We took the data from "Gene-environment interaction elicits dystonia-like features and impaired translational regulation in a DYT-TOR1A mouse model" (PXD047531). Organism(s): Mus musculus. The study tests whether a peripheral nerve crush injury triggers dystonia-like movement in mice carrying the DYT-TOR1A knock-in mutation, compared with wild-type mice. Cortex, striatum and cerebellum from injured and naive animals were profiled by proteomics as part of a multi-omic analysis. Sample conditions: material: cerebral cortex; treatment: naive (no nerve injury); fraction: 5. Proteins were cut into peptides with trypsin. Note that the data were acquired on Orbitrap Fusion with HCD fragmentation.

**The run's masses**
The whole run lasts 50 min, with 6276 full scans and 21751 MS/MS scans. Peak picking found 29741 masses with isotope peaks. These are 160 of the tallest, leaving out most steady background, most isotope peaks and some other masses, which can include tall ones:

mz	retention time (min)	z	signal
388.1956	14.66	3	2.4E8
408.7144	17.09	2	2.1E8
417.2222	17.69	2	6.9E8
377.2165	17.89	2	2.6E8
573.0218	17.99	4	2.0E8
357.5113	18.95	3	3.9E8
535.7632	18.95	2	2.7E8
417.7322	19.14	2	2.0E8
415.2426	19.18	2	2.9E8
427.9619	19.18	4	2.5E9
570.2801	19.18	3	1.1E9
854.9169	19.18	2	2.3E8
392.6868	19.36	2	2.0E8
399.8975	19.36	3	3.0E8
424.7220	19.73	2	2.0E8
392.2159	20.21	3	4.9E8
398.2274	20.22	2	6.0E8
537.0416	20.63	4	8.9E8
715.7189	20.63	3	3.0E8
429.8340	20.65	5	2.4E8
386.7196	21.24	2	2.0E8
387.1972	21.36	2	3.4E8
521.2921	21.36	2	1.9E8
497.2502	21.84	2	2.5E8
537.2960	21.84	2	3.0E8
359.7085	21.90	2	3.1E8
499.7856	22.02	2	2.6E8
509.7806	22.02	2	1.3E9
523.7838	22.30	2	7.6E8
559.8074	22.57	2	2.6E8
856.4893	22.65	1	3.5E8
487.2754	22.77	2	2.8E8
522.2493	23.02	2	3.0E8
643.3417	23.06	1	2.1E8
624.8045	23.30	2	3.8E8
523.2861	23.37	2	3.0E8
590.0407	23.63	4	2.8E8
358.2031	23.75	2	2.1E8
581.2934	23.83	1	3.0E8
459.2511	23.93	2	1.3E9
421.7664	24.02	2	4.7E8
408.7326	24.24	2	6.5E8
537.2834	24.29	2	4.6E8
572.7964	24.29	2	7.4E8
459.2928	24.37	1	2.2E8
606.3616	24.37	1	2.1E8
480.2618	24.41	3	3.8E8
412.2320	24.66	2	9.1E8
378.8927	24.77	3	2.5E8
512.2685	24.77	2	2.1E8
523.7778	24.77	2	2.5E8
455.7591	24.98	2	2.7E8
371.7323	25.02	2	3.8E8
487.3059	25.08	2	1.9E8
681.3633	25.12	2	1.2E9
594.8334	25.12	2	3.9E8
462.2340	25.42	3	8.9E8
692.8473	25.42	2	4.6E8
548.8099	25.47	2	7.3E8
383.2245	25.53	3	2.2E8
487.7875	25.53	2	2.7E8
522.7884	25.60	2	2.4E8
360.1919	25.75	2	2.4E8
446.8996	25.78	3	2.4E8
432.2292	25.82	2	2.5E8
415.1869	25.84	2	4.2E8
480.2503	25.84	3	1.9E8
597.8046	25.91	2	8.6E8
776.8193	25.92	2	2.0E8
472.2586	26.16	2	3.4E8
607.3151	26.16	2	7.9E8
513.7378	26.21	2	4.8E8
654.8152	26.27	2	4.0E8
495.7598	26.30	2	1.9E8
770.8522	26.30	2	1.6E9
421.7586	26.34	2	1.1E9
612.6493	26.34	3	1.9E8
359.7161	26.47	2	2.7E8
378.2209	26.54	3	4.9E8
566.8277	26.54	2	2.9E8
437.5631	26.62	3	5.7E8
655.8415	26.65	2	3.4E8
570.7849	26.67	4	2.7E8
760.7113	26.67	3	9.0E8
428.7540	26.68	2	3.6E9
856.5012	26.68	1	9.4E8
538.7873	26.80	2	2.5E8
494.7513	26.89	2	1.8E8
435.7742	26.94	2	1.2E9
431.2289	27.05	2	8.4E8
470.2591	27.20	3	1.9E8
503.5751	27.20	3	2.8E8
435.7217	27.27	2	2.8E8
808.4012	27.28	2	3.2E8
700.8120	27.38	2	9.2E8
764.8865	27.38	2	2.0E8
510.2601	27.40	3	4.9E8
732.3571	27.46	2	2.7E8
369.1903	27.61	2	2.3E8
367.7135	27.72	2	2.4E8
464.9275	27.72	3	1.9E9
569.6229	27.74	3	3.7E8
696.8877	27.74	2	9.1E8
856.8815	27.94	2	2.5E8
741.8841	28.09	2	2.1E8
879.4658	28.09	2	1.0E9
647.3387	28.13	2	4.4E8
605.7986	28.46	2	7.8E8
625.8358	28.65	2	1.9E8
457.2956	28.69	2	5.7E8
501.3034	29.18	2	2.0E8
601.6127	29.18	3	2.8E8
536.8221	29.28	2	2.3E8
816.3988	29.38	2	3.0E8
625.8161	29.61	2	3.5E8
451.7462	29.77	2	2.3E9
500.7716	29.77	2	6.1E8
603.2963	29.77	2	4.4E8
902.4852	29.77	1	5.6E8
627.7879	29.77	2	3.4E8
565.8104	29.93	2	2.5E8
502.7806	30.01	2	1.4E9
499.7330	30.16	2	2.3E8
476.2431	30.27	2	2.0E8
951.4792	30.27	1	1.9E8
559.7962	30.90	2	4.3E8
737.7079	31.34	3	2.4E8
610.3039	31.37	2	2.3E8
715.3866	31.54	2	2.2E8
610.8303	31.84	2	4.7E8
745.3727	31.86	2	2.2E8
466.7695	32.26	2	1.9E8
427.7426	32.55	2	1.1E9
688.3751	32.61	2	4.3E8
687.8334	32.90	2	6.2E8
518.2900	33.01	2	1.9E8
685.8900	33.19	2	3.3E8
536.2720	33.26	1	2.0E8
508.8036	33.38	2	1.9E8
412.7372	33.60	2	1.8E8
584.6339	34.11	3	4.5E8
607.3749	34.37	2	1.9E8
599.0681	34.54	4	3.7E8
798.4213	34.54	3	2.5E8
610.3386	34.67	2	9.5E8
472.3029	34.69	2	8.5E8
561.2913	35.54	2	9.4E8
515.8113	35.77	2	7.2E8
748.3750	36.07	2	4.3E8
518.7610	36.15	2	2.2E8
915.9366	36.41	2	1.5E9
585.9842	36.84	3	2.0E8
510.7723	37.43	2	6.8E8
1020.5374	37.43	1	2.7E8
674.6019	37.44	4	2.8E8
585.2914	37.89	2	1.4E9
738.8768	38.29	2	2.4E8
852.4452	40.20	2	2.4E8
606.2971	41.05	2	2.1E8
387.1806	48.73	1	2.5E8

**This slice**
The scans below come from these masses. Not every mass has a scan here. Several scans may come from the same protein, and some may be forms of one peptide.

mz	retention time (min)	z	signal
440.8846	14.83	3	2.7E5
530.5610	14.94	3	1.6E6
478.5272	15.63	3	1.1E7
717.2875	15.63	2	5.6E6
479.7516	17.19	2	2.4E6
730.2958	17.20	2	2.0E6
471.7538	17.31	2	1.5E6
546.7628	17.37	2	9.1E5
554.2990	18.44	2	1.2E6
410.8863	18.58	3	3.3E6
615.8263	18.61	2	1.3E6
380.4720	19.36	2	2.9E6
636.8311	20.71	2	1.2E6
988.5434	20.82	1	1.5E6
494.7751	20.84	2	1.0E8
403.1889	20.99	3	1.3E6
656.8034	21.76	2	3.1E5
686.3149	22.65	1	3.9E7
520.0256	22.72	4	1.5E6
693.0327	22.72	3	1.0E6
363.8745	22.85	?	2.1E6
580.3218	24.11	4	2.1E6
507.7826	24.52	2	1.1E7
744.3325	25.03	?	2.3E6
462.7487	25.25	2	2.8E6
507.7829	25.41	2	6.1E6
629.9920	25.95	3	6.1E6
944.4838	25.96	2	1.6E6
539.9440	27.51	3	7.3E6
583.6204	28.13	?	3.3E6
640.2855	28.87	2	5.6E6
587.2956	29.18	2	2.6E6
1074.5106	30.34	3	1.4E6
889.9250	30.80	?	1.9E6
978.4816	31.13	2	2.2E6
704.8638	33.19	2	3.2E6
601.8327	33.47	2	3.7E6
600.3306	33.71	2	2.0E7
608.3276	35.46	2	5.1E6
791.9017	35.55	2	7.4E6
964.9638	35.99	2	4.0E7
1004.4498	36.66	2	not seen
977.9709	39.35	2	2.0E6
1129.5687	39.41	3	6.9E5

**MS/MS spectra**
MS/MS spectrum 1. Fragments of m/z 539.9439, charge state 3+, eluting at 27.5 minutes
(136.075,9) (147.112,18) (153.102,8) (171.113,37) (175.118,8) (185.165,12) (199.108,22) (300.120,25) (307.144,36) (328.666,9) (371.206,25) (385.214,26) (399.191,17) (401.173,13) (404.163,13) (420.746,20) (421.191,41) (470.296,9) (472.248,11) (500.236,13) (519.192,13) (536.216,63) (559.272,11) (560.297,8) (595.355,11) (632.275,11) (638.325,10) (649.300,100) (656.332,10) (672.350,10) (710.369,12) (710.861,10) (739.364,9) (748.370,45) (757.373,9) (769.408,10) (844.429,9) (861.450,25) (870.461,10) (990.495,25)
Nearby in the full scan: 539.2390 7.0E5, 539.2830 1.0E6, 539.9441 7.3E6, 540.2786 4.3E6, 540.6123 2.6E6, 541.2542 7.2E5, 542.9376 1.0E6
Ranked matches:
  TPSDVKELVLDNC(+57.02)K 0.99
From: Acidic leucine-rich nuclear phosphoprotein 32 family member A (Anp32a, O35381)
Identified fragments: 147.112 (y1), 171.113 (a2), 199.108 (b2), 300.120 (internal-PSD), 307.144 (y2), 399.191 (internal-PSDV), 401.173 (b4), 404.163 (y3-NH3), 421.191 (y3), 470.296 (internal-VKEL), 500.236 (b5), 519.192 (y4-NH3), 536.216 (y4), 632.275 (y5-NH3), 649.300 (y5), 656.332 (internal-PSDVKE), 710.369 (y12^2), 739.364 (b7-H2O), 748.370 (y6), 757.373 (b7), 844.429 (y7-NH3), 861.450 (y7), 870.461 (b8), 990.495 (y8)

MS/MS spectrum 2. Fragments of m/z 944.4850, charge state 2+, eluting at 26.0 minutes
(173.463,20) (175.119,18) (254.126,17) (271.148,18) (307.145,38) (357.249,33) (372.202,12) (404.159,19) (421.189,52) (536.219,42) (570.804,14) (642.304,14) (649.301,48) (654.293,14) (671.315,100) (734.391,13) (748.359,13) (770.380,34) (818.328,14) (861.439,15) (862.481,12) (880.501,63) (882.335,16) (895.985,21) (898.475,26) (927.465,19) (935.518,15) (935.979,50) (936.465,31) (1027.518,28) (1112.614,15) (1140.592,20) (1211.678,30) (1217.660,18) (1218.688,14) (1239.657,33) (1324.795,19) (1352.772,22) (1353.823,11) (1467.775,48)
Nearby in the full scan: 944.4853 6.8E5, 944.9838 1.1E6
Against scan 1, this peptide measures about 270.15 Da heavier. Recurring here: scan 1's y2, y3, y4, y5, y6 and y7. Shifted by that mass: that scan's b4 to 671.315 (b6 here), b5 to 770.380 (b7 here), b7 to 1027.518 (b9 here), b8 to 1140.592 (b10 here).
Ranked matches:
  NRTPSDVKELVLDNC(+57.02)K 0.99
From: Acidic leucine-rich nuclear phosphoprotein 32 family member A (Anp32a, O35381)
Identified fragments: 254.126 (b2-NH3), 271.148 (b2), 307.145 (y2), 372.202 (b3), 404.159 (y3-NH3), 421.189 (y3), 536.219 (y4), 570.804 (b10^2), 649.301 (y5), 654.293 (b6-NH3), 671.315 (b6), 734.391 (b13^2), 748.359 (y6), 770.380 (b7), 861.439 (y7), 898.475 (b8), 935.979 (precursor-NH3^2), 1027.518 (b9), 1112.614 (a10), 1140.592 (b10), 1211.678 (a11), 1217.660 (y10), 1239.657 (b11), 1352.772 (b12), 1467.775 (b13)

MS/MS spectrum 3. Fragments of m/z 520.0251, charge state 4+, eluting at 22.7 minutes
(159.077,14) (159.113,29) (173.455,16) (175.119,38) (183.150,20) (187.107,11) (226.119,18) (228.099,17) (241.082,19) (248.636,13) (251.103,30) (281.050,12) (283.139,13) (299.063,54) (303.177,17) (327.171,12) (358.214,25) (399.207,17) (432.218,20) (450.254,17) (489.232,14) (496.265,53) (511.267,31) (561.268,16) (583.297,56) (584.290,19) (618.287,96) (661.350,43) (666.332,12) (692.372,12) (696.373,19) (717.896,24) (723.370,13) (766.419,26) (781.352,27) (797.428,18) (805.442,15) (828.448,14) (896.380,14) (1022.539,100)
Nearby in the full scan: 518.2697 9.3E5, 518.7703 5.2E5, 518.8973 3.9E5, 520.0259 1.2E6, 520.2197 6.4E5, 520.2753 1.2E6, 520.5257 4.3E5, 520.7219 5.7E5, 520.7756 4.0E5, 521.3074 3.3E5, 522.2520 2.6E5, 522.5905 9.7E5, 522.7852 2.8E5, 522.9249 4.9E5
Ranked matches:
  ASSVNSPLGNKPQTLSPSHR 0.99
From: Zinc finger C2HC domain-containing protein 1A (Zc2hc1a, Q8BJH1)
Identified fragments: 159.077 (b2), 159.113 (internal-SV-CO), 175.119 (y1), 187.107 (internal-SV), 226.119 (internal-PQ), 228.099 (b3-H2O), 248.636 (y4^2), 327.171 (b4-H2O), 399.207 (y3), 496.265 (y4), 583.297 (y5), 661.350 (y12^2), 696.373 (y6), 717.896 (y13^2), 766.419 (y14^2), 797.428 (y7), 1022.539 (y9)

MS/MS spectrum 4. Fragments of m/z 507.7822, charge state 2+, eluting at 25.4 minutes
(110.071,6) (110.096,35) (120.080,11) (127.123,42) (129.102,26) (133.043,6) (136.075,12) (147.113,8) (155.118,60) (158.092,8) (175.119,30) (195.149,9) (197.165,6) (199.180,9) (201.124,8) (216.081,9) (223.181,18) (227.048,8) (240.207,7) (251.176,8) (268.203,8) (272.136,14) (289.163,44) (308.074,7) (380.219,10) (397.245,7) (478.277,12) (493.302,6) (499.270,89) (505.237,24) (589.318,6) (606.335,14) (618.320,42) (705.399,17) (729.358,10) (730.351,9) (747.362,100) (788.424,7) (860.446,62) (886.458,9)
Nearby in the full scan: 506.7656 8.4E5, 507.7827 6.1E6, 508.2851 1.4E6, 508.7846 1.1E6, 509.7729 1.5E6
Ranked matches:
  (+26.02)-KLELSENR 0.90
From: Acidic leucine-rich nuclear phosphoprotein 32 family member A (Anp32a, O35381) (or a close relative)
Identified fragments: 127.123 (a1), 155.118 (b1), 158.092 (y1-NH3), 175.119 (y1), 201.124 (internal-LS), 240.207 (a2), 251.176 (b2-NH3), 268.203 (b2), 272.136 (y2-NH3), 289.163 (y2), 380.219 (b3-NH3), 397.245 (b3), 493.302 (b4-NH3), 499.270 (precursor-NH3^2), 505.237 (y4), 618.320 (y5), 729.358 (y6-H2O), 747.362 (y6), 860.446 (y7)

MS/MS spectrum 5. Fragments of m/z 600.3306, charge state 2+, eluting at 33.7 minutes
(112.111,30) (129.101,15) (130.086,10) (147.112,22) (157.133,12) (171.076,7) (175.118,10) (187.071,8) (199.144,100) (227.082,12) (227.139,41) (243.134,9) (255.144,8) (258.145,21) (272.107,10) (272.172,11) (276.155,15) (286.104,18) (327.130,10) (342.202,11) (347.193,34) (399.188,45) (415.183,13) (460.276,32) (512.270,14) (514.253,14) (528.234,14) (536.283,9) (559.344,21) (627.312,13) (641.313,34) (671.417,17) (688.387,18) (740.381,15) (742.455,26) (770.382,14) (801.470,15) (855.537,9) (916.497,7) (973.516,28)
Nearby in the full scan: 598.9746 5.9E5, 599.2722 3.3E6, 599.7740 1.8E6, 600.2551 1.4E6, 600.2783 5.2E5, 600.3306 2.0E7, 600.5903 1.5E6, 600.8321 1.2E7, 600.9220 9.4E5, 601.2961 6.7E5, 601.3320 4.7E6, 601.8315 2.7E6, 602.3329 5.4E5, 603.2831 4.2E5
Ranked matches:
  (+26.02)-ISGDLEVLAEK 0.90
From: Acidic leucine-rich nuclear phosphoprotein 32 family member A (Anp32a, O35381) (or a close relative)
Identified fragments: 112.111 (a1), 129.101 (y1-H2O), 130.086 (y1-NH3), 147.112 (y1), 199.144 (a2), 227.139 (b2), 243.134 (internal-LE), 258.145 (y2-H2O), 276.155 (y2), 342.202 (internal-LEV), 347.193 (y3), 399.188 (b4), 415.183 (internal-GDLE), 460.276 (y4), 512.270 (b5), 559.344 (y5), 641.313 (b6), 688.387 (y6), 740.381 (b7), 801.470 (y7), 916.497 (y8), 973.516 (y9)

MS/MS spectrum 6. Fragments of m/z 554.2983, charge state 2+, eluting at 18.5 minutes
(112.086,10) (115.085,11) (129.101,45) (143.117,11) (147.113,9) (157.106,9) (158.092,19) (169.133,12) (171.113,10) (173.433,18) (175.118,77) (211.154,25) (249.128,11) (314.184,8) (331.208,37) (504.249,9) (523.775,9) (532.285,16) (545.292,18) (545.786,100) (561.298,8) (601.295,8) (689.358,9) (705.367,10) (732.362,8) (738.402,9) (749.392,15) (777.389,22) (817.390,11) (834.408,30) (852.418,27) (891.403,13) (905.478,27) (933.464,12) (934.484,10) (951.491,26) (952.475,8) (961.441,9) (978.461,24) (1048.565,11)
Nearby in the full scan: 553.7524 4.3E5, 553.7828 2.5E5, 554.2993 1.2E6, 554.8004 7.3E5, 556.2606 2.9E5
Ranked matches:
  RVYQTEGVR 0.99
From: Solute carrier family 25 member 33 (Slc25a33, Q3TZX3)
Identified fragments: 112.086 (immonium R-NH3), 158.092 (y1-NH3), 175.118 (y1), 314.184 (y3-NH3), 331.208 (y3), 545.292 (precursor-H2O^2), 545.786 (precursor-NH3^2), 561.298 (y5), 689.358 (y6), 749.392 (a6), 777.389 (b6), 817.390 (b7-NH3), 834.408 (b7), 852.418 (y7), 905.478 (a8), 933.464 (b8), 951.491 (y8)

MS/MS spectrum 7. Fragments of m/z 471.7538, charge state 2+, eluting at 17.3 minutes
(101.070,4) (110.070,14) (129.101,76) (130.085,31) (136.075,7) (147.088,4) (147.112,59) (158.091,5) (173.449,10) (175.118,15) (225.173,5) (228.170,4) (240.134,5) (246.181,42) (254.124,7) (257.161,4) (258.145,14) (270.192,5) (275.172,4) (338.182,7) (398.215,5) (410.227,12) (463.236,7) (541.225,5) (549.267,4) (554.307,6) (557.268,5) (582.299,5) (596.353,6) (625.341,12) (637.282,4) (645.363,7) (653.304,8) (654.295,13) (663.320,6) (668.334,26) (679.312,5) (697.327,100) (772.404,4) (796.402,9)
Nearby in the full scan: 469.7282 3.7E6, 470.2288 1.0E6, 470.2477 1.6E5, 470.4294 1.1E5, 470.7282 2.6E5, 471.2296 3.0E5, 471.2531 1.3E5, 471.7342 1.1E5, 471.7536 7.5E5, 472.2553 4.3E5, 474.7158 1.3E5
Ranked matches:
  (+26.02)-NRTPSDVK 0.70
From: Acidic leucine-rich nuclear phosphoprotein 32 family member A (Anp32a, O35381) (or a close relative), if the peptide is right
Identified fragments: 129.101 (y1-H2O), 130.085 (y1-NH3), 147.112 (y1), 228.170 (y2-H2O), 246.181 (y2), 398.215 (b3), 463.236 (precursor-NH3^2), 554.307 (a5), 582.299 (b5), 679.312 (b6-H2O), 697.327 (b6), 796.402 (b7)

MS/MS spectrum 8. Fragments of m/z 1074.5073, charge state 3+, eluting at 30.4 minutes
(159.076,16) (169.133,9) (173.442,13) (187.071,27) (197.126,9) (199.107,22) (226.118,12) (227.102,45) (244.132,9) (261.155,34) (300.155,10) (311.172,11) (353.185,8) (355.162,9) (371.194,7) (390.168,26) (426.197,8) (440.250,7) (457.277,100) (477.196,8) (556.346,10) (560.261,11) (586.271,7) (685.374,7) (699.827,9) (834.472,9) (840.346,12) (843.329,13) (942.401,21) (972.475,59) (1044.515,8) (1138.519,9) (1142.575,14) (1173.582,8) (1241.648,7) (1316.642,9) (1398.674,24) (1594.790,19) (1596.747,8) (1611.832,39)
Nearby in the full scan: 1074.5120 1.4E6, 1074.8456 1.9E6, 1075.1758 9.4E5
Ranked matches:
  DALPEYSTFDVNM(+15.99)KPVPQEAC(+57.02)QEVPVNK 0.90
From: Large ribosomal subunit protein bL19m (Mrpl19, Q9D338)
Identified fragments: 159.076 (a2), 187.071 (b2), 244.132 (y2-NH3), 261.155 (y2), 300.155 (b3), 311.172 (internal-PVN), 355.162 (internal-PQE), 390.168 (internal-PEY), 426.197 (internal-PQEA), 440.250 (y4-NH3), 457.277 (y4), 477.196 (internal-PEYS), 556.346 (y5), 1044.515 (y9), 1398.674 (y12), 1594.790 (y14)

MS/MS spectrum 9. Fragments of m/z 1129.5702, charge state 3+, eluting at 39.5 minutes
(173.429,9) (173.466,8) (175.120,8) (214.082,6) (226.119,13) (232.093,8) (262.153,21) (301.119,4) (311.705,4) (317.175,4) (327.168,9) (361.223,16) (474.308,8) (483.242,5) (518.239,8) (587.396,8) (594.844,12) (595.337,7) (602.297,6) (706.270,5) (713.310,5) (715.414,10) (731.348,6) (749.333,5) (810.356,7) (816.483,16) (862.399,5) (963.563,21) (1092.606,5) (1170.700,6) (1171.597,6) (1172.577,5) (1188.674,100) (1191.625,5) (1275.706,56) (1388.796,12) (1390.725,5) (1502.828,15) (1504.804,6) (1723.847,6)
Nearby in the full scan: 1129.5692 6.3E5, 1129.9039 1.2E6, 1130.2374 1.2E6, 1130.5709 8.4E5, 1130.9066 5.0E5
Ranked matches:
  SGSISSTELQQALSQM(+15.99)GYNLSPQFTQLLVSR 0.90
From: Peflin (Pef1, Q8BFY6)
Identified fragments: 175.120 (y1), 214.082 (b3-H2O), 226.119 (internal-PQ), 232.093 (b3), 262.153 (y2), 327.168 (b4-H2O), 361.223 (y3), 474.308 (y4), 587.396 (y5), 594.844 (y10^2), 602.297 (internal-PQFTQ), 749.333 (b8), 816.483 (y7), 862.399 (b9), 963.563 (y8), 1188.674 (y10), 1275.706 (y11), 1388.796 (y12), 1502.828 (y13)

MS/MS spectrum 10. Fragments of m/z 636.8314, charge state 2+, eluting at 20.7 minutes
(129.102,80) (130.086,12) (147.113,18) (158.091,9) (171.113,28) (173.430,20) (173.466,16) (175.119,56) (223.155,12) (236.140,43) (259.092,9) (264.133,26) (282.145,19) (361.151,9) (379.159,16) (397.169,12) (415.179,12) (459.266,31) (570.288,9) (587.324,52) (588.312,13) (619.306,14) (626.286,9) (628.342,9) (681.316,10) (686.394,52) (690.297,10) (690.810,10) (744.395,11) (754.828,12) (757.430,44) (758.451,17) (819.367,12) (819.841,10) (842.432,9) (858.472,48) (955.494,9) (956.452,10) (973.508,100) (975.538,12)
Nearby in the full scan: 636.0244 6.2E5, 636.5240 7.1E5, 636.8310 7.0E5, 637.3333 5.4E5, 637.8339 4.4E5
Ranked matches:
  EK(+42.01)DTAVQGNIR 0.90
  (+42.01)-EKDTAVQGNIR 0.10
From: Peflin (Pef1, Q8BFY6)
Identified fragments for the first candidate: 158.091 (y1-NH3), 171.113 (internal-AV), 175.119 (y1), 282.145 (b2-H2O), 397.169 (b3-H2O), 415.179 (b3), 459.266 (y4), 587.324 (y5), 686.394 (y6), 757.430 (y7), 858.472 (y8), 955.494 (y9-H2O), 973.508 (y9)

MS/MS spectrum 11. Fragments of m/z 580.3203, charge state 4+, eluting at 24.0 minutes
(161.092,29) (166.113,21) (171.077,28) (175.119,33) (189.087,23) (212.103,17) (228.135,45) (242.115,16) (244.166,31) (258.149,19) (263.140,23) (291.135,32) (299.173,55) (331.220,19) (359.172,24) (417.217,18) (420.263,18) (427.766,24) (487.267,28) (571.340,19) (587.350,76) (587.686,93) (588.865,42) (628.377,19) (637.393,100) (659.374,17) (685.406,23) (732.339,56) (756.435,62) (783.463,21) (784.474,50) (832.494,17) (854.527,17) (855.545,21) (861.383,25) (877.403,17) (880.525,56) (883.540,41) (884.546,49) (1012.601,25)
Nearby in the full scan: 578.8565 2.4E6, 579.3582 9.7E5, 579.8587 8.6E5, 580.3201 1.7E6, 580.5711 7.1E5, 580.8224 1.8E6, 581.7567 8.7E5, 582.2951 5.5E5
Ranked matches:
  STGPSEPGGFKPPPKPVIVDRR 0.90
From: Large ribosomal subunit protein bL19m (Mrpl19, Q9D338)
Identified fragments: 161.092 (a2), 166.113 (y2^2), 171.077 (b2-H2O), 175.119 (y1), 189.087 (b2), 212.103 (internal-PGG), 242.115 (internal-GPS), 331.220 (y2), 359.172 (internal-PGGF), 420.263 (internal-KPPP), 427.766 (y7^2), 487.267 (internal-PGGFK), 587.350 (y16^3), 587.686 (y16^3 iso1), 588.865 (y10^2), 628.377 (y11-H2O^2), 637.393 (y11^2), 659.374 (y18^3), 854.527 (y7), 880.525 (y16^2)

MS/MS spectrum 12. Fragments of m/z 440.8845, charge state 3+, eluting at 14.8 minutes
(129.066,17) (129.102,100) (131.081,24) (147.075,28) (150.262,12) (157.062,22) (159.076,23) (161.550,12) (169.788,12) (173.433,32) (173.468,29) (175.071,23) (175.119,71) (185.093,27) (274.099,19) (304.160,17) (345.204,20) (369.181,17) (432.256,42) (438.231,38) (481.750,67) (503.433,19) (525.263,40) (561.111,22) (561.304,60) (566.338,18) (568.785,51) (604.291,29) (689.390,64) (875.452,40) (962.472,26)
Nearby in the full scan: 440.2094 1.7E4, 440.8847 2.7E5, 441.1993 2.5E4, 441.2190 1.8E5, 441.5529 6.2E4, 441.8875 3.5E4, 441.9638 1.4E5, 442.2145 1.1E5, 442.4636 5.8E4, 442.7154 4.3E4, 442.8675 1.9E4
Ranked matches:
  (+42.01)-AASSSGEKEKER 0.99
From: Mediator of RNA polymerase II transcription subunit 4 (Med4, Q9CQA5)
Identified fragments: 131.081 (internal-AS-CO), 147.075 (internal-SS-CO), 157.062 (internal-SS-H2O), 159.076 (internal-AS), 175.071 (internal-SS), 175.119 (y1), 185.093 (b2), 304.160 (y2), 345.204 (y5^2), 432.256 (y3), 438.231 (y7^2), 481.750 (y8^2), 525.263 (y9^2), 561.304 (y4), 568.785 (y10^2), 604.291 (y11^2), 689.390 (y5), 875.452 (y7), 962.472 (y8)

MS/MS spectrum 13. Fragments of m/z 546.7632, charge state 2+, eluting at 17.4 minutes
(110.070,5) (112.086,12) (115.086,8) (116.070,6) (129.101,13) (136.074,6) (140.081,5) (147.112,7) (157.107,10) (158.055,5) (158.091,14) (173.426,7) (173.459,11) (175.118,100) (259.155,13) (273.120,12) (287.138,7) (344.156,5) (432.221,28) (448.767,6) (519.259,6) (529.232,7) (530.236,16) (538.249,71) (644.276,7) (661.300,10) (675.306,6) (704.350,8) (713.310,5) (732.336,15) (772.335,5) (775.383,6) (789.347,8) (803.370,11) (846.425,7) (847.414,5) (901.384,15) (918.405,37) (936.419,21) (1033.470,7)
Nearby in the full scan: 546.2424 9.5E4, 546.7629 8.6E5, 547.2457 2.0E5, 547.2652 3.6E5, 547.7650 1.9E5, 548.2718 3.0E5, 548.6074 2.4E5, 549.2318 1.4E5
Ranked matches:
  RFNENAADR 0.99
From: Zinc finger C2HC domain-containing protein 1A (Zc2hc1a, Q8BJH1)
Identified fragments: 112.086 (immonium R-NH3), 157.107 (y1-H2O), 158.091 (y1-NH3), 175.118 (y1), 273.120 (y2-NH3), 344.156 (y3-NH3), 432.221 (y4), 529.232 (y5-NH3), 530.236 (b4-NH3), 538.249 (precursor-NH3^2), 644.276 (b5-NH3), 661.300 (b5), 675.306 (y6), 704.350 (a6), 732.336 (b6), 772.335 (y7-NH3), 775.383 (a7), 789.347 (y7), 803.370 (b7), 901.384 (b8-NH3), 918.405 (b8), 936.419 (y8)

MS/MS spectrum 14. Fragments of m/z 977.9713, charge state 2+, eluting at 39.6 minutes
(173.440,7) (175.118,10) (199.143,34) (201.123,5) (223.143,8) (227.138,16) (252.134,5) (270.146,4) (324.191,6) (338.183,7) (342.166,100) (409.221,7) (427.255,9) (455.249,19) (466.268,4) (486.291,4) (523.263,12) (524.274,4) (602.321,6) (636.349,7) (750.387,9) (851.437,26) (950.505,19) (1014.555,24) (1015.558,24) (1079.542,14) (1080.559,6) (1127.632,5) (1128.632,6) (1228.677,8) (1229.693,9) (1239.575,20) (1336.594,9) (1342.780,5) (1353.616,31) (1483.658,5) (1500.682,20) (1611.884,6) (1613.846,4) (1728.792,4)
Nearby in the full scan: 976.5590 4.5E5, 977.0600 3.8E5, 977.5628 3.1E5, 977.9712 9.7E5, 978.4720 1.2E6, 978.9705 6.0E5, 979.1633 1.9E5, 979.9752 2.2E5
Ranked matches:
  (+26.02)-SLDLFNC(+57.02)EVTNLNAYR 0.85
From: Acidic leucine-rich nuclear phosphoprotein 32 family member A (Anp32a, O35381)
Identified fragments: 175.118 (y1), 199.143 (a2), 201.123 (internal-VT), 227.138 (b2), 338.183 (y2), 342.166 (b3), 409.221 (y3), 427.255 (a4), 455.249 (b4), 523.263 (y4), 602.321 (b5), 636.349 (y5), 750.387 (y6), 851.437 (y7), 950.505 (y8), 1079.542 (y9), 1239.575 (y10), 1336.594 (y11-NH3), 1353.616 (y11), 1483.658 (y12-NH3), 1500.682 (y12), 1728.792 (y14)

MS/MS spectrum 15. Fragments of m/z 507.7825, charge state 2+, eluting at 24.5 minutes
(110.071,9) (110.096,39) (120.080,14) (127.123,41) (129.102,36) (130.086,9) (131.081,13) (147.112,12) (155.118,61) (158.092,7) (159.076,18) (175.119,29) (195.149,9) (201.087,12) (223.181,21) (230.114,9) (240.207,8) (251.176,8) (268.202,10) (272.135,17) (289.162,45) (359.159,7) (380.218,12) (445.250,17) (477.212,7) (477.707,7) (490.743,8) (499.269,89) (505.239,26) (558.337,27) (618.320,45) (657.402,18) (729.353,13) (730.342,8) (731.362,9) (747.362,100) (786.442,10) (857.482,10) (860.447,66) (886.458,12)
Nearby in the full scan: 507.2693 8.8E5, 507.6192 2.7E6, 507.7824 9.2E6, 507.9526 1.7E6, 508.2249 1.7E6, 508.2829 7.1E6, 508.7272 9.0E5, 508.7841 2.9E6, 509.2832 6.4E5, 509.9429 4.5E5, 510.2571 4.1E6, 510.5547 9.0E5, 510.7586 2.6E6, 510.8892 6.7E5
The same precursor as scan 4. Shared peaks include scan 4's b1, b2, y1, y2, y4, y5, y6 and y7.
Ranked matches:
  (+26.02)-KLELSENR 0.90
From: Acidic leucine-rich nuclear phosphoprotein 32 family member A (Anp32a, O35381) (or a close relative)
Identified fragments: 127.123 (a1), 155.118 (b1), 158.092 (y1-NH3), 175.119 (y1), 240.207 (a2), 251.176 (b2-NH3), 268.202 (b2), 272.135 (y2-NH3), 289.162 (y2), 380.218 (b3-NH3), 499.269 (precursor-NH3^2), 505.239 (y4), 618.320 (y5), 729.353 (y6-H2O), 730.342 (y6-NH3), 747.362 (y6), 860.447 (y7)

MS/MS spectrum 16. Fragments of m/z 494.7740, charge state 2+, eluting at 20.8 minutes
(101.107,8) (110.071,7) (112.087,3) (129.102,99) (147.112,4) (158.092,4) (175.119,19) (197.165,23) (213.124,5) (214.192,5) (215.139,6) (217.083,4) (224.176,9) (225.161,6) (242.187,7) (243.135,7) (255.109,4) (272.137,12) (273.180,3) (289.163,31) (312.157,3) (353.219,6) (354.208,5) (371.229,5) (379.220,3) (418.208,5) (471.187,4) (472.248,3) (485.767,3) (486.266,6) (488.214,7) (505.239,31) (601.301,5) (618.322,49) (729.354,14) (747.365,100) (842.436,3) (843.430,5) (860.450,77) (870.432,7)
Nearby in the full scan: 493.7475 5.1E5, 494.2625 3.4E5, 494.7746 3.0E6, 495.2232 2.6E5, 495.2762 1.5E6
Compared with scan 4, the neutral mass is about 26.02 Da lighter. Shared peaks include scan 4's y1, y2, y4, y5, y6 and y7. Moved by the same mass: that scan's b2 to 242.187, b3 to 371.229.
Ranked matches:
  KLELSENR 0.99
From: Acidic leucine-rich nuclear phosphoprotein 32 family member A (Anp32a, O35381) (or a close relative)
Identified fragments: 101.107 (a1), 112.087 (immonium R-NH3), 158.092 (y1-NH3), 175.119 (y1), 214.192 (a2), 215.139 (internal-LE-CO), 217.083 (internal-SE), 224.176 (b2-H2O), 225.161 (b2-NH3), 242.187 (b2), 243.135 (internal-LE), 272.137 (y2-NH3), 289.163 (y2), 353.219 (b3-H2O), 371.229 (b3), 418.208 (y3), 485.767 (precursor-H2O^2), 486.266 (precursor-NH3^2), 488.214 (y4-NH3), 505.239 (y4), 601.301 (y5-NH3), 618.322 (y5), 729.354 (y6-H2O), 747.365 (y6), 842.436 (y7-H2O), 843.430 (y7-NH3), 860.450 (y7)

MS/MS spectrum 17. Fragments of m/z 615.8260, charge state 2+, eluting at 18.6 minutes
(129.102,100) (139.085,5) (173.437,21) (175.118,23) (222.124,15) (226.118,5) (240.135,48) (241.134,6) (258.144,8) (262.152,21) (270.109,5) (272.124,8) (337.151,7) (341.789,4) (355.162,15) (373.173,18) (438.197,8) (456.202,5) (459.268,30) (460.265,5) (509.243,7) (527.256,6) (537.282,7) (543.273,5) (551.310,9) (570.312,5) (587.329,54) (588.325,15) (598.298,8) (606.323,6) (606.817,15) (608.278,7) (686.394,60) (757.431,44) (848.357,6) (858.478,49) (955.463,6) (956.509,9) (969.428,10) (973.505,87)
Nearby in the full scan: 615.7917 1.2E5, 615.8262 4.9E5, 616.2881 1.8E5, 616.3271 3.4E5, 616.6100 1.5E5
Compared with scan 10, this peptide measures about 42.01 Da lighter. The peaks in common include that scan's y1, y4, y5, y6, y7, y8 and y9. Shifted by that mass: that scan's b3 to 373.173.
Ranked matches:
  EKDTAVQGNIR 0.99
From: Peflin (Pef1, Q8BFY6)
Identified fragments: 175.118 (y1), 240.135 (b2-H2O), 258.144 (b2), 355.162 (b3-H2O), 373.173 (b3), 456.202 (b4-H2O), 459.268 (y4), 551.310 (y10^2), 587.329 (y5), 606.817 (precursor-H2O^2), 686.394 (y6), 757.431 (y7), 858.478 (y8), 973.505 (y9)

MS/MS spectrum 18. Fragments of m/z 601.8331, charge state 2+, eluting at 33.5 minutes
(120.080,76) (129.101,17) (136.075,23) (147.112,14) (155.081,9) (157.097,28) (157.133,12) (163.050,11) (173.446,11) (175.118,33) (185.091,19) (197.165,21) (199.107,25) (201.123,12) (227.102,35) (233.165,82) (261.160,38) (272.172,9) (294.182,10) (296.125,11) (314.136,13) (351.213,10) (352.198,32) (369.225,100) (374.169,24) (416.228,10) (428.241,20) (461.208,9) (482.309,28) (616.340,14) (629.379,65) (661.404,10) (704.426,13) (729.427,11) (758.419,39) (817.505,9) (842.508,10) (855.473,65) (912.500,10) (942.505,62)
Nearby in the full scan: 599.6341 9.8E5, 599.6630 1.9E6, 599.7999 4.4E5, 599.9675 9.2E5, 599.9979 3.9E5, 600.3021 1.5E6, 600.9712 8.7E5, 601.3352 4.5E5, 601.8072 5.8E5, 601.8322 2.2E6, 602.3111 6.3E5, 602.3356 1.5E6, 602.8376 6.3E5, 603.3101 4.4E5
Ranked matches:
  FLSPEFIPPR 0.99
From: Large ribosomal subunit protein bL19m (Mrpl19, Q9D338)
Identified fragments: 120.080 (immonium F), 157.097 (internal-SP-CO), 175.118 (y1), 185.091 (internal-SP), 199.107 (internal-PE-CO), 201.123 (internal-LS), 227.102 (internal-PE), 233.165 (a2), 261.160 (b2), 272.172 (y2), 296.125 (internal-SPE-H2O), 314.136 (internal-SPE), 351.213 (y3-H2O), 352.198 (y3-NH3), 369.225 (y3), 374.169 (internal-PEF), 428.241 (y7^2), 482.309 (y4), 629.379 (y5), 758.419 (y6), 855.473 (y7), 942.505 (y8)

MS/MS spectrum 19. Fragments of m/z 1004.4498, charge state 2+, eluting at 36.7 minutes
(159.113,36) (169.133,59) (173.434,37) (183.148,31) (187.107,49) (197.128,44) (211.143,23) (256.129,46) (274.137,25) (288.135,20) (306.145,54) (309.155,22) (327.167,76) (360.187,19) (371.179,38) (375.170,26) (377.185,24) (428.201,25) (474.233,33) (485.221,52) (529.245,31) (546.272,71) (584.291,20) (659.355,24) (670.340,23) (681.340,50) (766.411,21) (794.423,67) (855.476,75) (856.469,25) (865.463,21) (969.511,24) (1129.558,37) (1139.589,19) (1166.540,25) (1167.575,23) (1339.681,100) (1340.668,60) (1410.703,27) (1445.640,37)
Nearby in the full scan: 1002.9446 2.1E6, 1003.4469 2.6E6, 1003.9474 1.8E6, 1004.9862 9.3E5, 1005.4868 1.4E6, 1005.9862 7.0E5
Ranked matches: unidentified

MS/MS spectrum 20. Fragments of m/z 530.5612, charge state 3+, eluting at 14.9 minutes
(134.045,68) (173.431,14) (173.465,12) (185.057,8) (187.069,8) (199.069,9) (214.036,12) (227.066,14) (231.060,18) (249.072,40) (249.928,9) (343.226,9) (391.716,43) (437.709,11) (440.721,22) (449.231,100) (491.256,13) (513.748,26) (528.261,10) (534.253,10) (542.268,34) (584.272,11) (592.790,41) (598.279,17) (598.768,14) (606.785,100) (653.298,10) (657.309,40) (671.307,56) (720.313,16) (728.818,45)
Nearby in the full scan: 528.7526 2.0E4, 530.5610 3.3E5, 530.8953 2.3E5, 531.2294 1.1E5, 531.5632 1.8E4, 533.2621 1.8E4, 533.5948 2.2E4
Ranked matches:
  RKREPDDEGEEDD 0.99
From: Acidic leucine-rich nuclear phosphoprotein 32 family member A (Anp32a, O35381)
Identified fragments: 134.045 (y1), 231.060 (y2-H2O), 249.072 (y2), 391.716 (b6^2), 440.721 (b7-NH3^2), 449.231 (b7^2), 513.748 (b8^2), 542.268 (b9^2), 606.785 (b10^2), 671.307 (b11^2), 720.313 (b12-NH3^2), 728.818 (b12^2)

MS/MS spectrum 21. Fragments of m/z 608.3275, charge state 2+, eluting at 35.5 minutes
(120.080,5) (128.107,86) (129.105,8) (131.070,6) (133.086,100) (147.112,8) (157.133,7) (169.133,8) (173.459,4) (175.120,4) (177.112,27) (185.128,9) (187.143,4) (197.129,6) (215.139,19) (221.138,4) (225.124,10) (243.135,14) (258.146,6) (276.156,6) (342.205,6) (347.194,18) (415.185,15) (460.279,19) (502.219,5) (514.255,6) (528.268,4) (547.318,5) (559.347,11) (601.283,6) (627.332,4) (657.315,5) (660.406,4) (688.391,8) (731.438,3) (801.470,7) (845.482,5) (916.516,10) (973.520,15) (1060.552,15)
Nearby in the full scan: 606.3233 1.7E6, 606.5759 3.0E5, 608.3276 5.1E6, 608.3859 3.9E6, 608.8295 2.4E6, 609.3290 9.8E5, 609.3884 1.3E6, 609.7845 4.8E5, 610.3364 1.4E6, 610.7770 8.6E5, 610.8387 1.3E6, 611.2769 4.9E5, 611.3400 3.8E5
Against scan 5, this peptide measures about 15.99 Da heavier. Recurring here: that scan's y1, y2, y3, y4, y5, y6, y7 and y9. Shifted by that mass: scan 5's b2 to 243.135, b4 to 415.185, b5 to 528.268, b6 to 657.315.
Ranked matches:
  (+42.01)-ISGDLEVLAEK 0.85
From: Acidic leucine-rich nuclear phosphoprotein 32 family member A (Anp32a, O35381) (or a close relative)
Identified fragments: 128.107 (a1), 147.112 (y1), 157.133 (internal-LA-CO), 185.128 (internal-LA), 215.139 (a2), 225.124 (b2-H2O), 243.135 (b2), 258.146 (y2-H2O), 276.156 (y2), 342.205 (internal-LEV), 347.194 (y3), 415.185 (b4), 460.279 (y4), 528.268 (b5), 559.347 (y5), 657.315 (b6), 688.391 (y6), 801.470 (y7), 973.520 (y9), 1060.552 (y10)

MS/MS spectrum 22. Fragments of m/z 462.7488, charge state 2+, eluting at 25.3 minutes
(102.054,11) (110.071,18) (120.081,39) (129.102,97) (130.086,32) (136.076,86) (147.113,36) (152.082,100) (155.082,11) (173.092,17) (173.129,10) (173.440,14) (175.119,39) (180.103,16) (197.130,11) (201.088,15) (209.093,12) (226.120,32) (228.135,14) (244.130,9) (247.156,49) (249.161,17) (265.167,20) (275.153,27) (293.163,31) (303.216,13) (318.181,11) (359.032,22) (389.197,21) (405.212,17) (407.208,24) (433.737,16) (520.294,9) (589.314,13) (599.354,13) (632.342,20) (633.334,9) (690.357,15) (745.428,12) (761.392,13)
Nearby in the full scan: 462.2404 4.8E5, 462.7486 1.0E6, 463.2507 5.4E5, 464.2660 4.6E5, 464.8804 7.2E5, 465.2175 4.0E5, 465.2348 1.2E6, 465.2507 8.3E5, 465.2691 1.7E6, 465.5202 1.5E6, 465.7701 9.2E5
Ranked matches:
  (+42.01)-HLNLSGNK 0.85
From: Acidic leucine-rich nuclear phosphoprotein 32 family member A (Anp32a, O35381) (or a close relative)
Identified fragments: 110.071 (immonium H), 129.102 (y1-H2O), 130.086 (y1-NH3), 147.113 (y1), 152.082 (a1), 228.135 (internal-LN), 244.130 (y2-NH3), 265.167 (a2), 275.153 (b2-H2O), 293.163 (b2), 318.181 (y3), 389.197 (b3-H2O), 405.212 (y4), 407.208 (b3), 520.294 (b4), 589.314 (b5-H2O), 632.342 (y6), 745.428 (y7)

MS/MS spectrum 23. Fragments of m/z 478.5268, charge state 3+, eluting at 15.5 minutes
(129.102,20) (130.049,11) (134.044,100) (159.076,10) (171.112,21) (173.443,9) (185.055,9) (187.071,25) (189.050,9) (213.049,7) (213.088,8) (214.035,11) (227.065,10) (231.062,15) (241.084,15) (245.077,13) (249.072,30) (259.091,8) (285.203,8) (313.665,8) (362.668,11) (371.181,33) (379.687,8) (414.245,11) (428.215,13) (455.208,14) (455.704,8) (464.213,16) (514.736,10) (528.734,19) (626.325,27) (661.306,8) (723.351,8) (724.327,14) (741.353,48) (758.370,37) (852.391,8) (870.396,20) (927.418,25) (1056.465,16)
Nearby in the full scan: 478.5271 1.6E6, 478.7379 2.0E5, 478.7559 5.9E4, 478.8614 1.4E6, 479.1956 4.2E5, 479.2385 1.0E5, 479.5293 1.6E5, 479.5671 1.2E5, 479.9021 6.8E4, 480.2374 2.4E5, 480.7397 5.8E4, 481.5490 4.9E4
Compared with scan 20, this peptide measures about 156.10 Da lighter. The peaks in common include that scan's y1 and y2. Moved by the same mass, divided by the ion's charge: scan 20's b6^2 to 313.665 (b5^2 here), b7^2 to 371.181 (b6^2 here), b9^2 to 464.213 (b8^2 here), b10^2 to 528.734 (b9^2 here).
Ranked matches:
  KREPDDEGEEDD 0.99
From: Acidic leucine-rich nuclear phosphoprotein 32 family member A (Anp32a, O35381)
Identified fragments: 134.044 (y1), 159.076 (internal-EG-CO), 187.071 (internal-EG), 213.088 (internal-PD), 227.065 (internal-DE-H2O), 231.062 (y2-H2O), 241.084 (internal-EE-H2O), 245.077 (internal-DE), 249.072 (y2), 259.091 (internal-EE), 285.203 (b2), 313.665 (b5^2), 362.668 (b6-NH3^2), 371.181 (b6^2), 414.245 (b3), 455.208 (b8-H2O^2), 455.704 (b8-NH3^2), 464.213 (b8^2), 528.734 (b9^2), 626.325 (b5), 723.351 (b6-H2O), 724.327 (b6-NH3), 741.353 (b6), 852.391 (b7-H2O), 870.396 (b7), 927.418 (b8), 1056.465 (b9)

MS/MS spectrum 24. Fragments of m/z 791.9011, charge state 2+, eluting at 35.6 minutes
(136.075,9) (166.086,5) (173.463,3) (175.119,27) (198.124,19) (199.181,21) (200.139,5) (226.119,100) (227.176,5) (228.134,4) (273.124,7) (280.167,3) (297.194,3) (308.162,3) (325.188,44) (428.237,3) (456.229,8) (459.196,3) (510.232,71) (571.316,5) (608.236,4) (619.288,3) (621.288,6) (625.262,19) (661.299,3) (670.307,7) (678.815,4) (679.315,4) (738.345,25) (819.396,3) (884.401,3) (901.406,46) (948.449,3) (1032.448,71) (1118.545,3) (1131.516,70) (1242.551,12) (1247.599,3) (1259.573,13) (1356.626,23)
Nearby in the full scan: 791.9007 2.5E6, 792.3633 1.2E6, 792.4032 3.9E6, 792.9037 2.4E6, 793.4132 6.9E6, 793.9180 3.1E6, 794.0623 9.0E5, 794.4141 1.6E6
Ranked matches:
  LLPQVMYLDGYDR 0.99
From: Acidic leucine-rich nuclear phosphoprotein 32 family member A (Anp32a, O35381)
Identified fragments: 136.075 (immonium Y), 175.119 (y1), 198.124 (internal-PQ-CO), 199.181 (a2), 200.139 (internal-QV-CO), 226.119 (internal-PQ), 227.176 (b2), 228.134 (internal-QV), 325.188 (internal-PQV), 456.229 (internal-PQVM), 510.232 (y4), 608.236 (y5-NH3), 619.288 (internal-PQVMY), 621.288 (y10-H2O^2), 625.262 (y5), 670.307 (y11-NH3^2), 678.815 (y11^2), 679.315 (y11^2 iso1), 738.345 (y6), 901.406 (y7), 1032.448 (y8), 1131.516 (y9), 1242.551 (y10-NH3), 1259.573 (y10), 1356.626 (y11)

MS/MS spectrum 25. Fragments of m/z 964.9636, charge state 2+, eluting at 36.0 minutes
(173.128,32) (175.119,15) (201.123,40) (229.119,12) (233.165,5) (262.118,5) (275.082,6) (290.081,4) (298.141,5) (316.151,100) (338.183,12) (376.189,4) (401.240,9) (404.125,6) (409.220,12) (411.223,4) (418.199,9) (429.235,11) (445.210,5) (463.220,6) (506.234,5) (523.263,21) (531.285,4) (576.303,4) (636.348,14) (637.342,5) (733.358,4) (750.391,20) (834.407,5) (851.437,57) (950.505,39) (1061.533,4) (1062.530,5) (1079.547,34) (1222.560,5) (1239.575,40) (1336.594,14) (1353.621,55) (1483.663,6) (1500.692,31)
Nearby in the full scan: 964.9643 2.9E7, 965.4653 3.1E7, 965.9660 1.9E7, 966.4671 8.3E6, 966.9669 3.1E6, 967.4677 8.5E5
Relative to scan 14, this peptide measures about 26.02 Da lighter. Shared peaks include scan 14's y5, y6, y7, y8, y9, y10, y11 and y12. Shifted by that mass: scan 14's b2 to 201.123, b3 to 316.151, b4 to 429.235, b5 to 576.303.
Ranked matches:
  SLDLFNC(+57.02)EVTNLNAYR 0.99
From: Acidic leucine-rich nuclear phosphoprotein 32 family member A (Anp32a, O35381)
Identified fragments: 173.128 (a2), 175.119 (y1), 201.123 (b2), 229.119 (internal-LD), 262.118 (internal-FN), 275.082 (internal-NC(+57.02)), 290.081 (internal-C(+57.02)E), 298.141 (b3-H2O), 316.151 (b3), 338.183 (y2), 376.189 (internal-DLF), 401.240 (a4), 404.125 (internal-NC(+57.02)E), 409.220 (y3), 411.223 (b4-H2O), 429.235 (b4), 506.234 (y4-NH3), 523.263 (y4), 576.303 (b5), 636.348 (y5), 733.358 (y6-NH3), 750.391 (y6), 834.407 (y7-NH3), 851.437 (y7), 950.505 (y8), 1061.533 (y9-H2O), 1062.530 (y9-NH3), 1079.547 (y9), 1222.560 (y10-NH3), 1239.575 (y10), 1336.594 (y11-NH3), 1353.621 (y11), 1483.663 (y12-NH3), 1500.692 (y12)

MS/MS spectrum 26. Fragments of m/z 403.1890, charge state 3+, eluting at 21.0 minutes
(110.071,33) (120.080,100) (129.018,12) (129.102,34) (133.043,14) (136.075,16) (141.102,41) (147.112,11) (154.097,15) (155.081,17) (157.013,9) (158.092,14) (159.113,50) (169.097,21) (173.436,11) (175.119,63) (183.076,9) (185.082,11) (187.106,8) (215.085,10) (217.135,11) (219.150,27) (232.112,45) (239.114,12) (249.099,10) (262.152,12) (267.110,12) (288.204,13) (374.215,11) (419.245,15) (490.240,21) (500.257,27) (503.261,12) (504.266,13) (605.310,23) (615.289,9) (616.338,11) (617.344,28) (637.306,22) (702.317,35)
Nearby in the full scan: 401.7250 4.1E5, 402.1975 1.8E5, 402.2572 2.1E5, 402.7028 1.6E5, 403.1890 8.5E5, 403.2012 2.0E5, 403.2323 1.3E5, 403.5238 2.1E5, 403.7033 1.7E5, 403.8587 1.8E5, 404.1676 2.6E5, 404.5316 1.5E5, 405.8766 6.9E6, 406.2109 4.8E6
Ranked matches:
  FVC(+57.02)VSDTHSR 0.99
From: Metallophosphoesterase domain-containing protein 1 (Mpped1, Q91ZG2)
Identified fragments: 110.071 (immonium H), 120.080 (immonium F), 133.043 (immonium C(cam)), 158.092 (y1-NH3), 175.119 (y1), 219.150 (a2), 262.152 (y2), 500.257 (y4), 615.289 (y5), 702.317 (y6)

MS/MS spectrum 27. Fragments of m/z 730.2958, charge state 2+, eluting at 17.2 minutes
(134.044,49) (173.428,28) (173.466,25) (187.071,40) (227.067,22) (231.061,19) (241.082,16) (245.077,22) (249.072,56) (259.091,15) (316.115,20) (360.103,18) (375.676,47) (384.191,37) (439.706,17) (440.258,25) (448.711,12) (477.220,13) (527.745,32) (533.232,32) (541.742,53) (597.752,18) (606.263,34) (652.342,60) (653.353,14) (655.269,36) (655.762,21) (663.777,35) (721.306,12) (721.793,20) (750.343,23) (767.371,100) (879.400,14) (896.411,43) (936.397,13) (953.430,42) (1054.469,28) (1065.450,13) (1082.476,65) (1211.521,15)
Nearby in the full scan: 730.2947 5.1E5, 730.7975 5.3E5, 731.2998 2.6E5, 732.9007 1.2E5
Relative to scan 23, this peptide measures about 26.02 Da heavier. The peaks in common include scan 23's y1 and y2. Moved by the same mass, divided by the ion's charge: that scan's b3 to 440.258, b5 to 652.342, b6 to 767.371, b6^2 to 384.191, b7 to 896.411.
Ranked matches:
  (+26.02)-KREPDDEGEEDD 0.85
From: Acidic leucine-rich nuclear phosphoprotein 32 family member A (Anp32a, O35381)
Identified fragments: 134.044 (y1), 187.071 (internal-EG), 227.067 (internal-DE-H2O), 231.061 (y2-H2O), 241.082 (internal-EE-H2O), 245.077 (internal-DE), 249.072 (y2), 259.091 (internal-EE), 316.115 (internal-EGE), 360.103 (y3-H2O), 375.676 (b6-NH3^2), 384.191 (b6^2), 439.706 (b7-H2O^2), 440.258 (b3), 448.711 (b7^2), 477.220 (b8^2), 533.232 (b9-NH3^2), 541.742 (b9^2), 597.752 (b10-NH3^2), 606.263 (b10^2), 652.342 (b5), 655.269 (b11-NH3^2), 663.777 (b11^2), 750.343 (b6-NH3), 767.371 (b6), 896.411 (b7), 936.397 (b8-NH3), 953.430 (b8), 1065.450 (b9-NH3), 1082.476 (b9), 1211.521 (b10)

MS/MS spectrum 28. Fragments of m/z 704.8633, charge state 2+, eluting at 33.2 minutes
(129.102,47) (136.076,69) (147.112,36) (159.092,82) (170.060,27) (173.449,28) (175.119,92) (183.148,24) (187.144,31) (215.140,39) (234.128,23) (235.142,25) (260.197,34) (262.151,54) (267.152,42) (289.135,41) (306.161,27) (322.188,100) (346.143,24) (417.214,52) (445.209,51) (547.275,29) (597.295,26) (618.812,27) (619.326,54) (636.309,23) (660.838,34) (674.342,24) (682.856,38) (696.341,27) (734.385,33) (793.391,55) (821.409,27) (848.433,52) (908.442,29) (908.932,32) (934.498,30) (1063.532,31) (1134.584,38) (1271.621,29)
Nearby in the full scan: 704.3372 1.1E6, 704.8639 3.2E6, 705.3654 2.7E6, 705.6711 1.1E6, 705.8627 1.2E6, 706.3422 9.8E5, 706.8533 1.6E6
Ranked matches: unknown

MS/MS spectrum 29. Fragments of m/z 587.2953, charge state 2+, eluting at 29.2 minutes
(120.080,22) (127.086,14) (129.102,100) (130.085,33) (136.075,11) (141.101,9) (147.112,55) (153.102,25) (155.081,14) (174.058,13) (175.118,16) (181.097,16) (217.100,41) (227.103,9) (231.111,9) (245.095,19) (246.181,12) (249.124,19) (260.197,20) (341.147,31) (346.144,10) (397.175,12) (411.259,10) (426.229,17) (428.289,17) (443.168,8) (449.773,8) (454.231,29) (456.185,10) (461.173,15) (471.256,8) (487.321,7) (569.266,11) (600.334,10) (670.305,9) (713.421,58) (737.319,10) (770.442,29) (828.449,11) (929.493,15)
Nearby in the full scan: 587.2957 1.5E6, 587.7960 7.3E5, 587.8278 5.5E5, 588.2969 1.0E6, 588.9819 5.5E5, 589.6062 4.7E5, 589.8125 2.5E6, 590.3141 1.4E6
Ranked matches: no reliable match

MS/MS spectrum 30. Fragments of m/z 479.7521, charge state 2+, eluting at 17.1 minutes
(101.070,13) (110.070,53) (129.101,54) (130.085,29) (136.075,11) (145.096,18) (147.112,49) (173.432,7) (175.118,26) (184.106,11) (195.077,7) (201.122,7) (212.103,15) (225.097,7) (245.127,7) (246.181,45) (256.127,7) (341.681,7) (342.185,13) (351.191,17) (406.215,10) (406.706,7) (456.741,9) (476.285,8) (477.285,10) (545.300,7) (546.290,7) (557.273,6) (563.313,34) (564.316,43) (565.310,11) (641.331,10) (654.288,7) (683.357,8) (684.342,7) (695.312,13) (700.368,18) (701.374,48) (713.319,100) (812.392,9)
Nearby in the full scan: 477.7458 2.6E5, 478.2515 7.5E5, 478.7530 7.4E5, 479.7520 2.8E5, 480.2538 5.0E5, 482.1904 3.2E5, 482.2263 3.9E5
Ranked matches:
  (+42.01)-NRTPSDVK 0.35
From: Acidic leucine-rich nuclear phosphoprotein 32 family member A (Anp32a, O35381) (or a close relative), if the peptide is right
Identified fragments: 129.101 (y1-H2O), 130.085 (y1-NH3), 147.112 (y1), 246.181 (y2), 406.706 (b7^2), 545.300 (y5), 695.312 (b6-H2O), 713.319 (b6), 812.392 (b7)

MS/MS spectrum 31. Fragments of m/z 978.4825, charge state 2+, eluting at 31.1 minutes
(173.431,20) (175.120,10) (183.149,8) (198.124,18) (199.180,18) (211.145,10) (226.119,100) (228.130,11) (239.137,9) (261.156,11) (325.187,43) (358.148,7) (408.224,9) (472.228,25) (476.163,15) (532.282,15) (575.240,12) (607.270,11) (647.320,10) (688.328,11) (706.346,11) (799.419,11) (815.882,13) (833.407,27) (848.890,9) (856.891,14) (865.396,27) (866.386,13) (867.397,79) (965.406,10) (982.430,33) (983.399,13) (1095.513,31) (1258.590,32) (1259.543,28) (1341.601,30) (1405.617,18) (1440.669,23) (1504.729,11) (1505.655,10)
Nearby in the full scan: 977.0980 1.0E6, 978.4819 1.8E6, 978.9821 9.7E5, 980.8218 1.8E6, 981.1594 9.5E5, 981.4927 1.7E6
Ranked matches:
  LLPQVM(+15.99)YLDGYDRDNK 0.99
From: Acidic leucine-rich nuclear phosphoprotein 32 family member A (Anp32a, O35381)
Identified fragments: 199.180 (a2), 261.156 (y2), 325.187 (internal-PQV), 472.228 (internal-PQVM(+15.99)), 532.282 (y4), 647.320 (y5), 833.407 (y14-CH4SO^2), 856.891 (y14-NH3^2), 865.396 (y14^2), 867.397 (y7), 965.406 (y8-NH3), 982.430 (y8), 1095.513 (y9), 1258.590 (y10), 1405.617 (y11)

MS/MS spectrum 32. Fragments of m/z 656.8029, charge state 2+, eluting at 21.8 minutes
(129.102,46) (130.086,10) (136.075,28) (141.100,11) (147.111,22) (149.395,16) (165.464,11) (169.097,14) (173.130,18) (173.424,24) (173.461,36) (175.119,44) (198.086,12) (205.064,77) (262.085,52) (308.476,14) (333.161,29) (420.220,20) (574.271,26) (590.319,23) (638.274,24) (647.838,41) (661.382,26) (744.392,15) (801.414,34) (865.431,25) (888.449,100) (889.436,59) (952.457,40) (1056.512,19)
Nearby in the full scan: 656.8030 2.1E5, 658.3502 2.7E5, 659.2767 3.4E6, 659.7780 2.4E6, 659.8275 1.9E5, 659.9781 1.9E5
Ranked matches:
  M(+15.99)GGVSGM(+15.99)AGLGSTR 0.99
From: Mediator of RNA polymerase II transcription subunit 4 (Med4, Q9CQA5)
Identified fragments: 175.119 (y1), 198.086 (b3-CH4SO), 205.064 (b2), 262.085 (b3), 420.220 (y4), 590.319 (y6), 888.449 (y10-CH4SO), 952.457 (y10)

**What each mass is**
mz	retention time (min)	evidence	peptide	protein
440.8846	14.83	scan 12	(+42.01)-AASSSGEKEKER	Med4
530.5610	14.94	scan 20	RKREPDDEGEEDD	Anp32a
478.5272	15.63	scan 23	KREPDDEGEEDD	Anp32a
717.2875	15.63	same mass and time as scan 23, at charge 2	KREPDDEGEEDD	Anp32a
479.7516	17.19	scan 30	(+42.01)-NRTPSDVK (only a guess)	Anp32a (or a close relative), if the peptide is right
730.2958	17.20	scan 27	(+26.02)-KREPDDEGEEDD	Anp32a
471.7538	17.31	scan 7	(+26.02)-NRTPSDVK (uncertain)	Anp32a (or a close relative), if the peptide is right
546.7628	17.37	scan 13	RFNENAADR	Zc2hc1a
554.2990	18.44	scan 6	RVYQTEGVR	Slc25a33
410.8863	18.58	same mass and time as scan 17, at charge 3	EKDTAVQGNIR	Pef1
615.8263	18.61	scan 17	EKDTAVQGNIR	Pef1
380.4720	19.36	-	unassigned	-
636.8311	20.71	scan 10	EK(+42.01)DTAVQGNIR (site uncertain)	Pef1
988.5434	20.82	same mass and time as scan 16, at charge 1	KLELSENR	Anp32a (or a close relative)
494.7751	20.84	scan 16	KLELSENR	Anp32a (or a close relative)
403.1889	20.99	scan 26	FVC(+57.02)VSDTHSR	Mpped1
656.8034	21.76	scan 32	M(+15.99)GGVSGM(+15.99)AGLGSTR	Med4
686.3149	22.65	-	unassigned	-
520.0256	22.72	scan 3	ASSVNSPLGNKPQTLSPSHR	Zc2hc1a
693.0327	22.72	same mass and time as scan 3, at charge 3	ASSVNSPLGNKPQTLSPSHR	Zc2hc1a
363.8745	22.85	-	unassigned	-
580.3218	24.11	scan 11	STGPSEPGGFKPPPKPVIVDRR	Mrpl19
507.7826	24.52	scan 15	(+26.02)-KLELSENR	Anp32a (or a close relative)
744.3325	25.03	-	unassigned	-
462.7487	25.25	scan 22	(+42.01)-HLNLSGNK	Anp32a (or a close relative)
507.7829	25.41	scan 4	(+26.02)-KLELSENR	Anp32a (or a close relative)
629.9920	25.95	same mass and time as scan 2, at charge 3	NRTPSDVKELVLDNC(+57.02)K	Anp32a
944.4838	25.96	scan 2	NRTPSDVKELVLDNC(+57.02)K	Anp32a
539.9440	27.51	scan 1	TPSDVKELVLDNC(+57.02)K	Anp32a
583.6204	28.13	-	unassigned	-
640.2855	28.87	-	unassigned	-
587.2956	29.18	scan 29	unassigned	-
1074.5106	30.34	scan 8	DALPEYSTFDVNM(+15.99)KPVPQEAC(+57.02)QEVPVNK	Mrpl19
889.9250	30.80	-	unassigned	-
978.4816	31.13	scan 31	LLPQVM(+15.99)YLDGYDRDNK	Anp32a
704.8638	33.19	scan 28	unassigned	-
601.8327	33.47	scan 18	FLSPEFIPPR	Mrpl19
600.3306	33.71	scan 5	(+26.02)-ISGDLEVLAEK	Anp32a (or a close relative)
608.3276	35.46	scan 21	(+42.01)-ISGDLEVLAEK	Anp32a (or a close relative)
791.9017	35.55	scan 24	LLPQVMYLDGYDR	Anp32a
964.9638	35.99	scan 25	SLDLFNC(+57.02)EVTNLNAYR	Anp32a
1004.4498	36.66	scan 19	unassigned	-
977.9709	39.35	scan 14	(+26.02)-SLDLFNC(+57.02)EVTNLNAYR	Anp32a
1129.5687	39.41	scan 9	SGSISSTELQQALSQM(+15.99)GYNLSPQFTQLLVSR	Pef1

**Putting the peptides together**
- Scans 1, 2, 4, 5, 14, 15, 16, 20, 21, 22, 23, 24, 25, 27 and 31: 10 peptides of Acidic leucine-rich nuclear phosphoprotein 32 family member A (Anp32a, O35381). These scans cover residues 13-28, 68-86, 92-99, 117-132, 138-153 and 235-247 of its 247 residues. 3 of the peptides could also come from a close relative. Scans 7 and 30 may belong here too.
- Scans 3 and 13: 2 peptides of Zinc finger C2HC domain-containing protein 1A (Zc2hc1a, Q8BJH1). These scans cover residues 128-136 and 207-226 of its 324 residues.
- Scans 8, 11 and 18: 3 peptides of Large ribosomal subunit protein bL19m (Mrpl19, Q9D338). These scans cover residues 45-66, 75-84 and 192-219 of its 292 residues.
- Scans 9, 10 and 17: 2 peptides of Peflin (Pef1, Q8BFY6). These scans cover residues 189-219 and 250-260 of its 275 residues.
- Scans 12 and 32: 2 peptides of Mediator of RNA polymerase II transcription subunit 4 (Med4, Q9CQA5). These scans cover residues 2-27 of its 270 residues.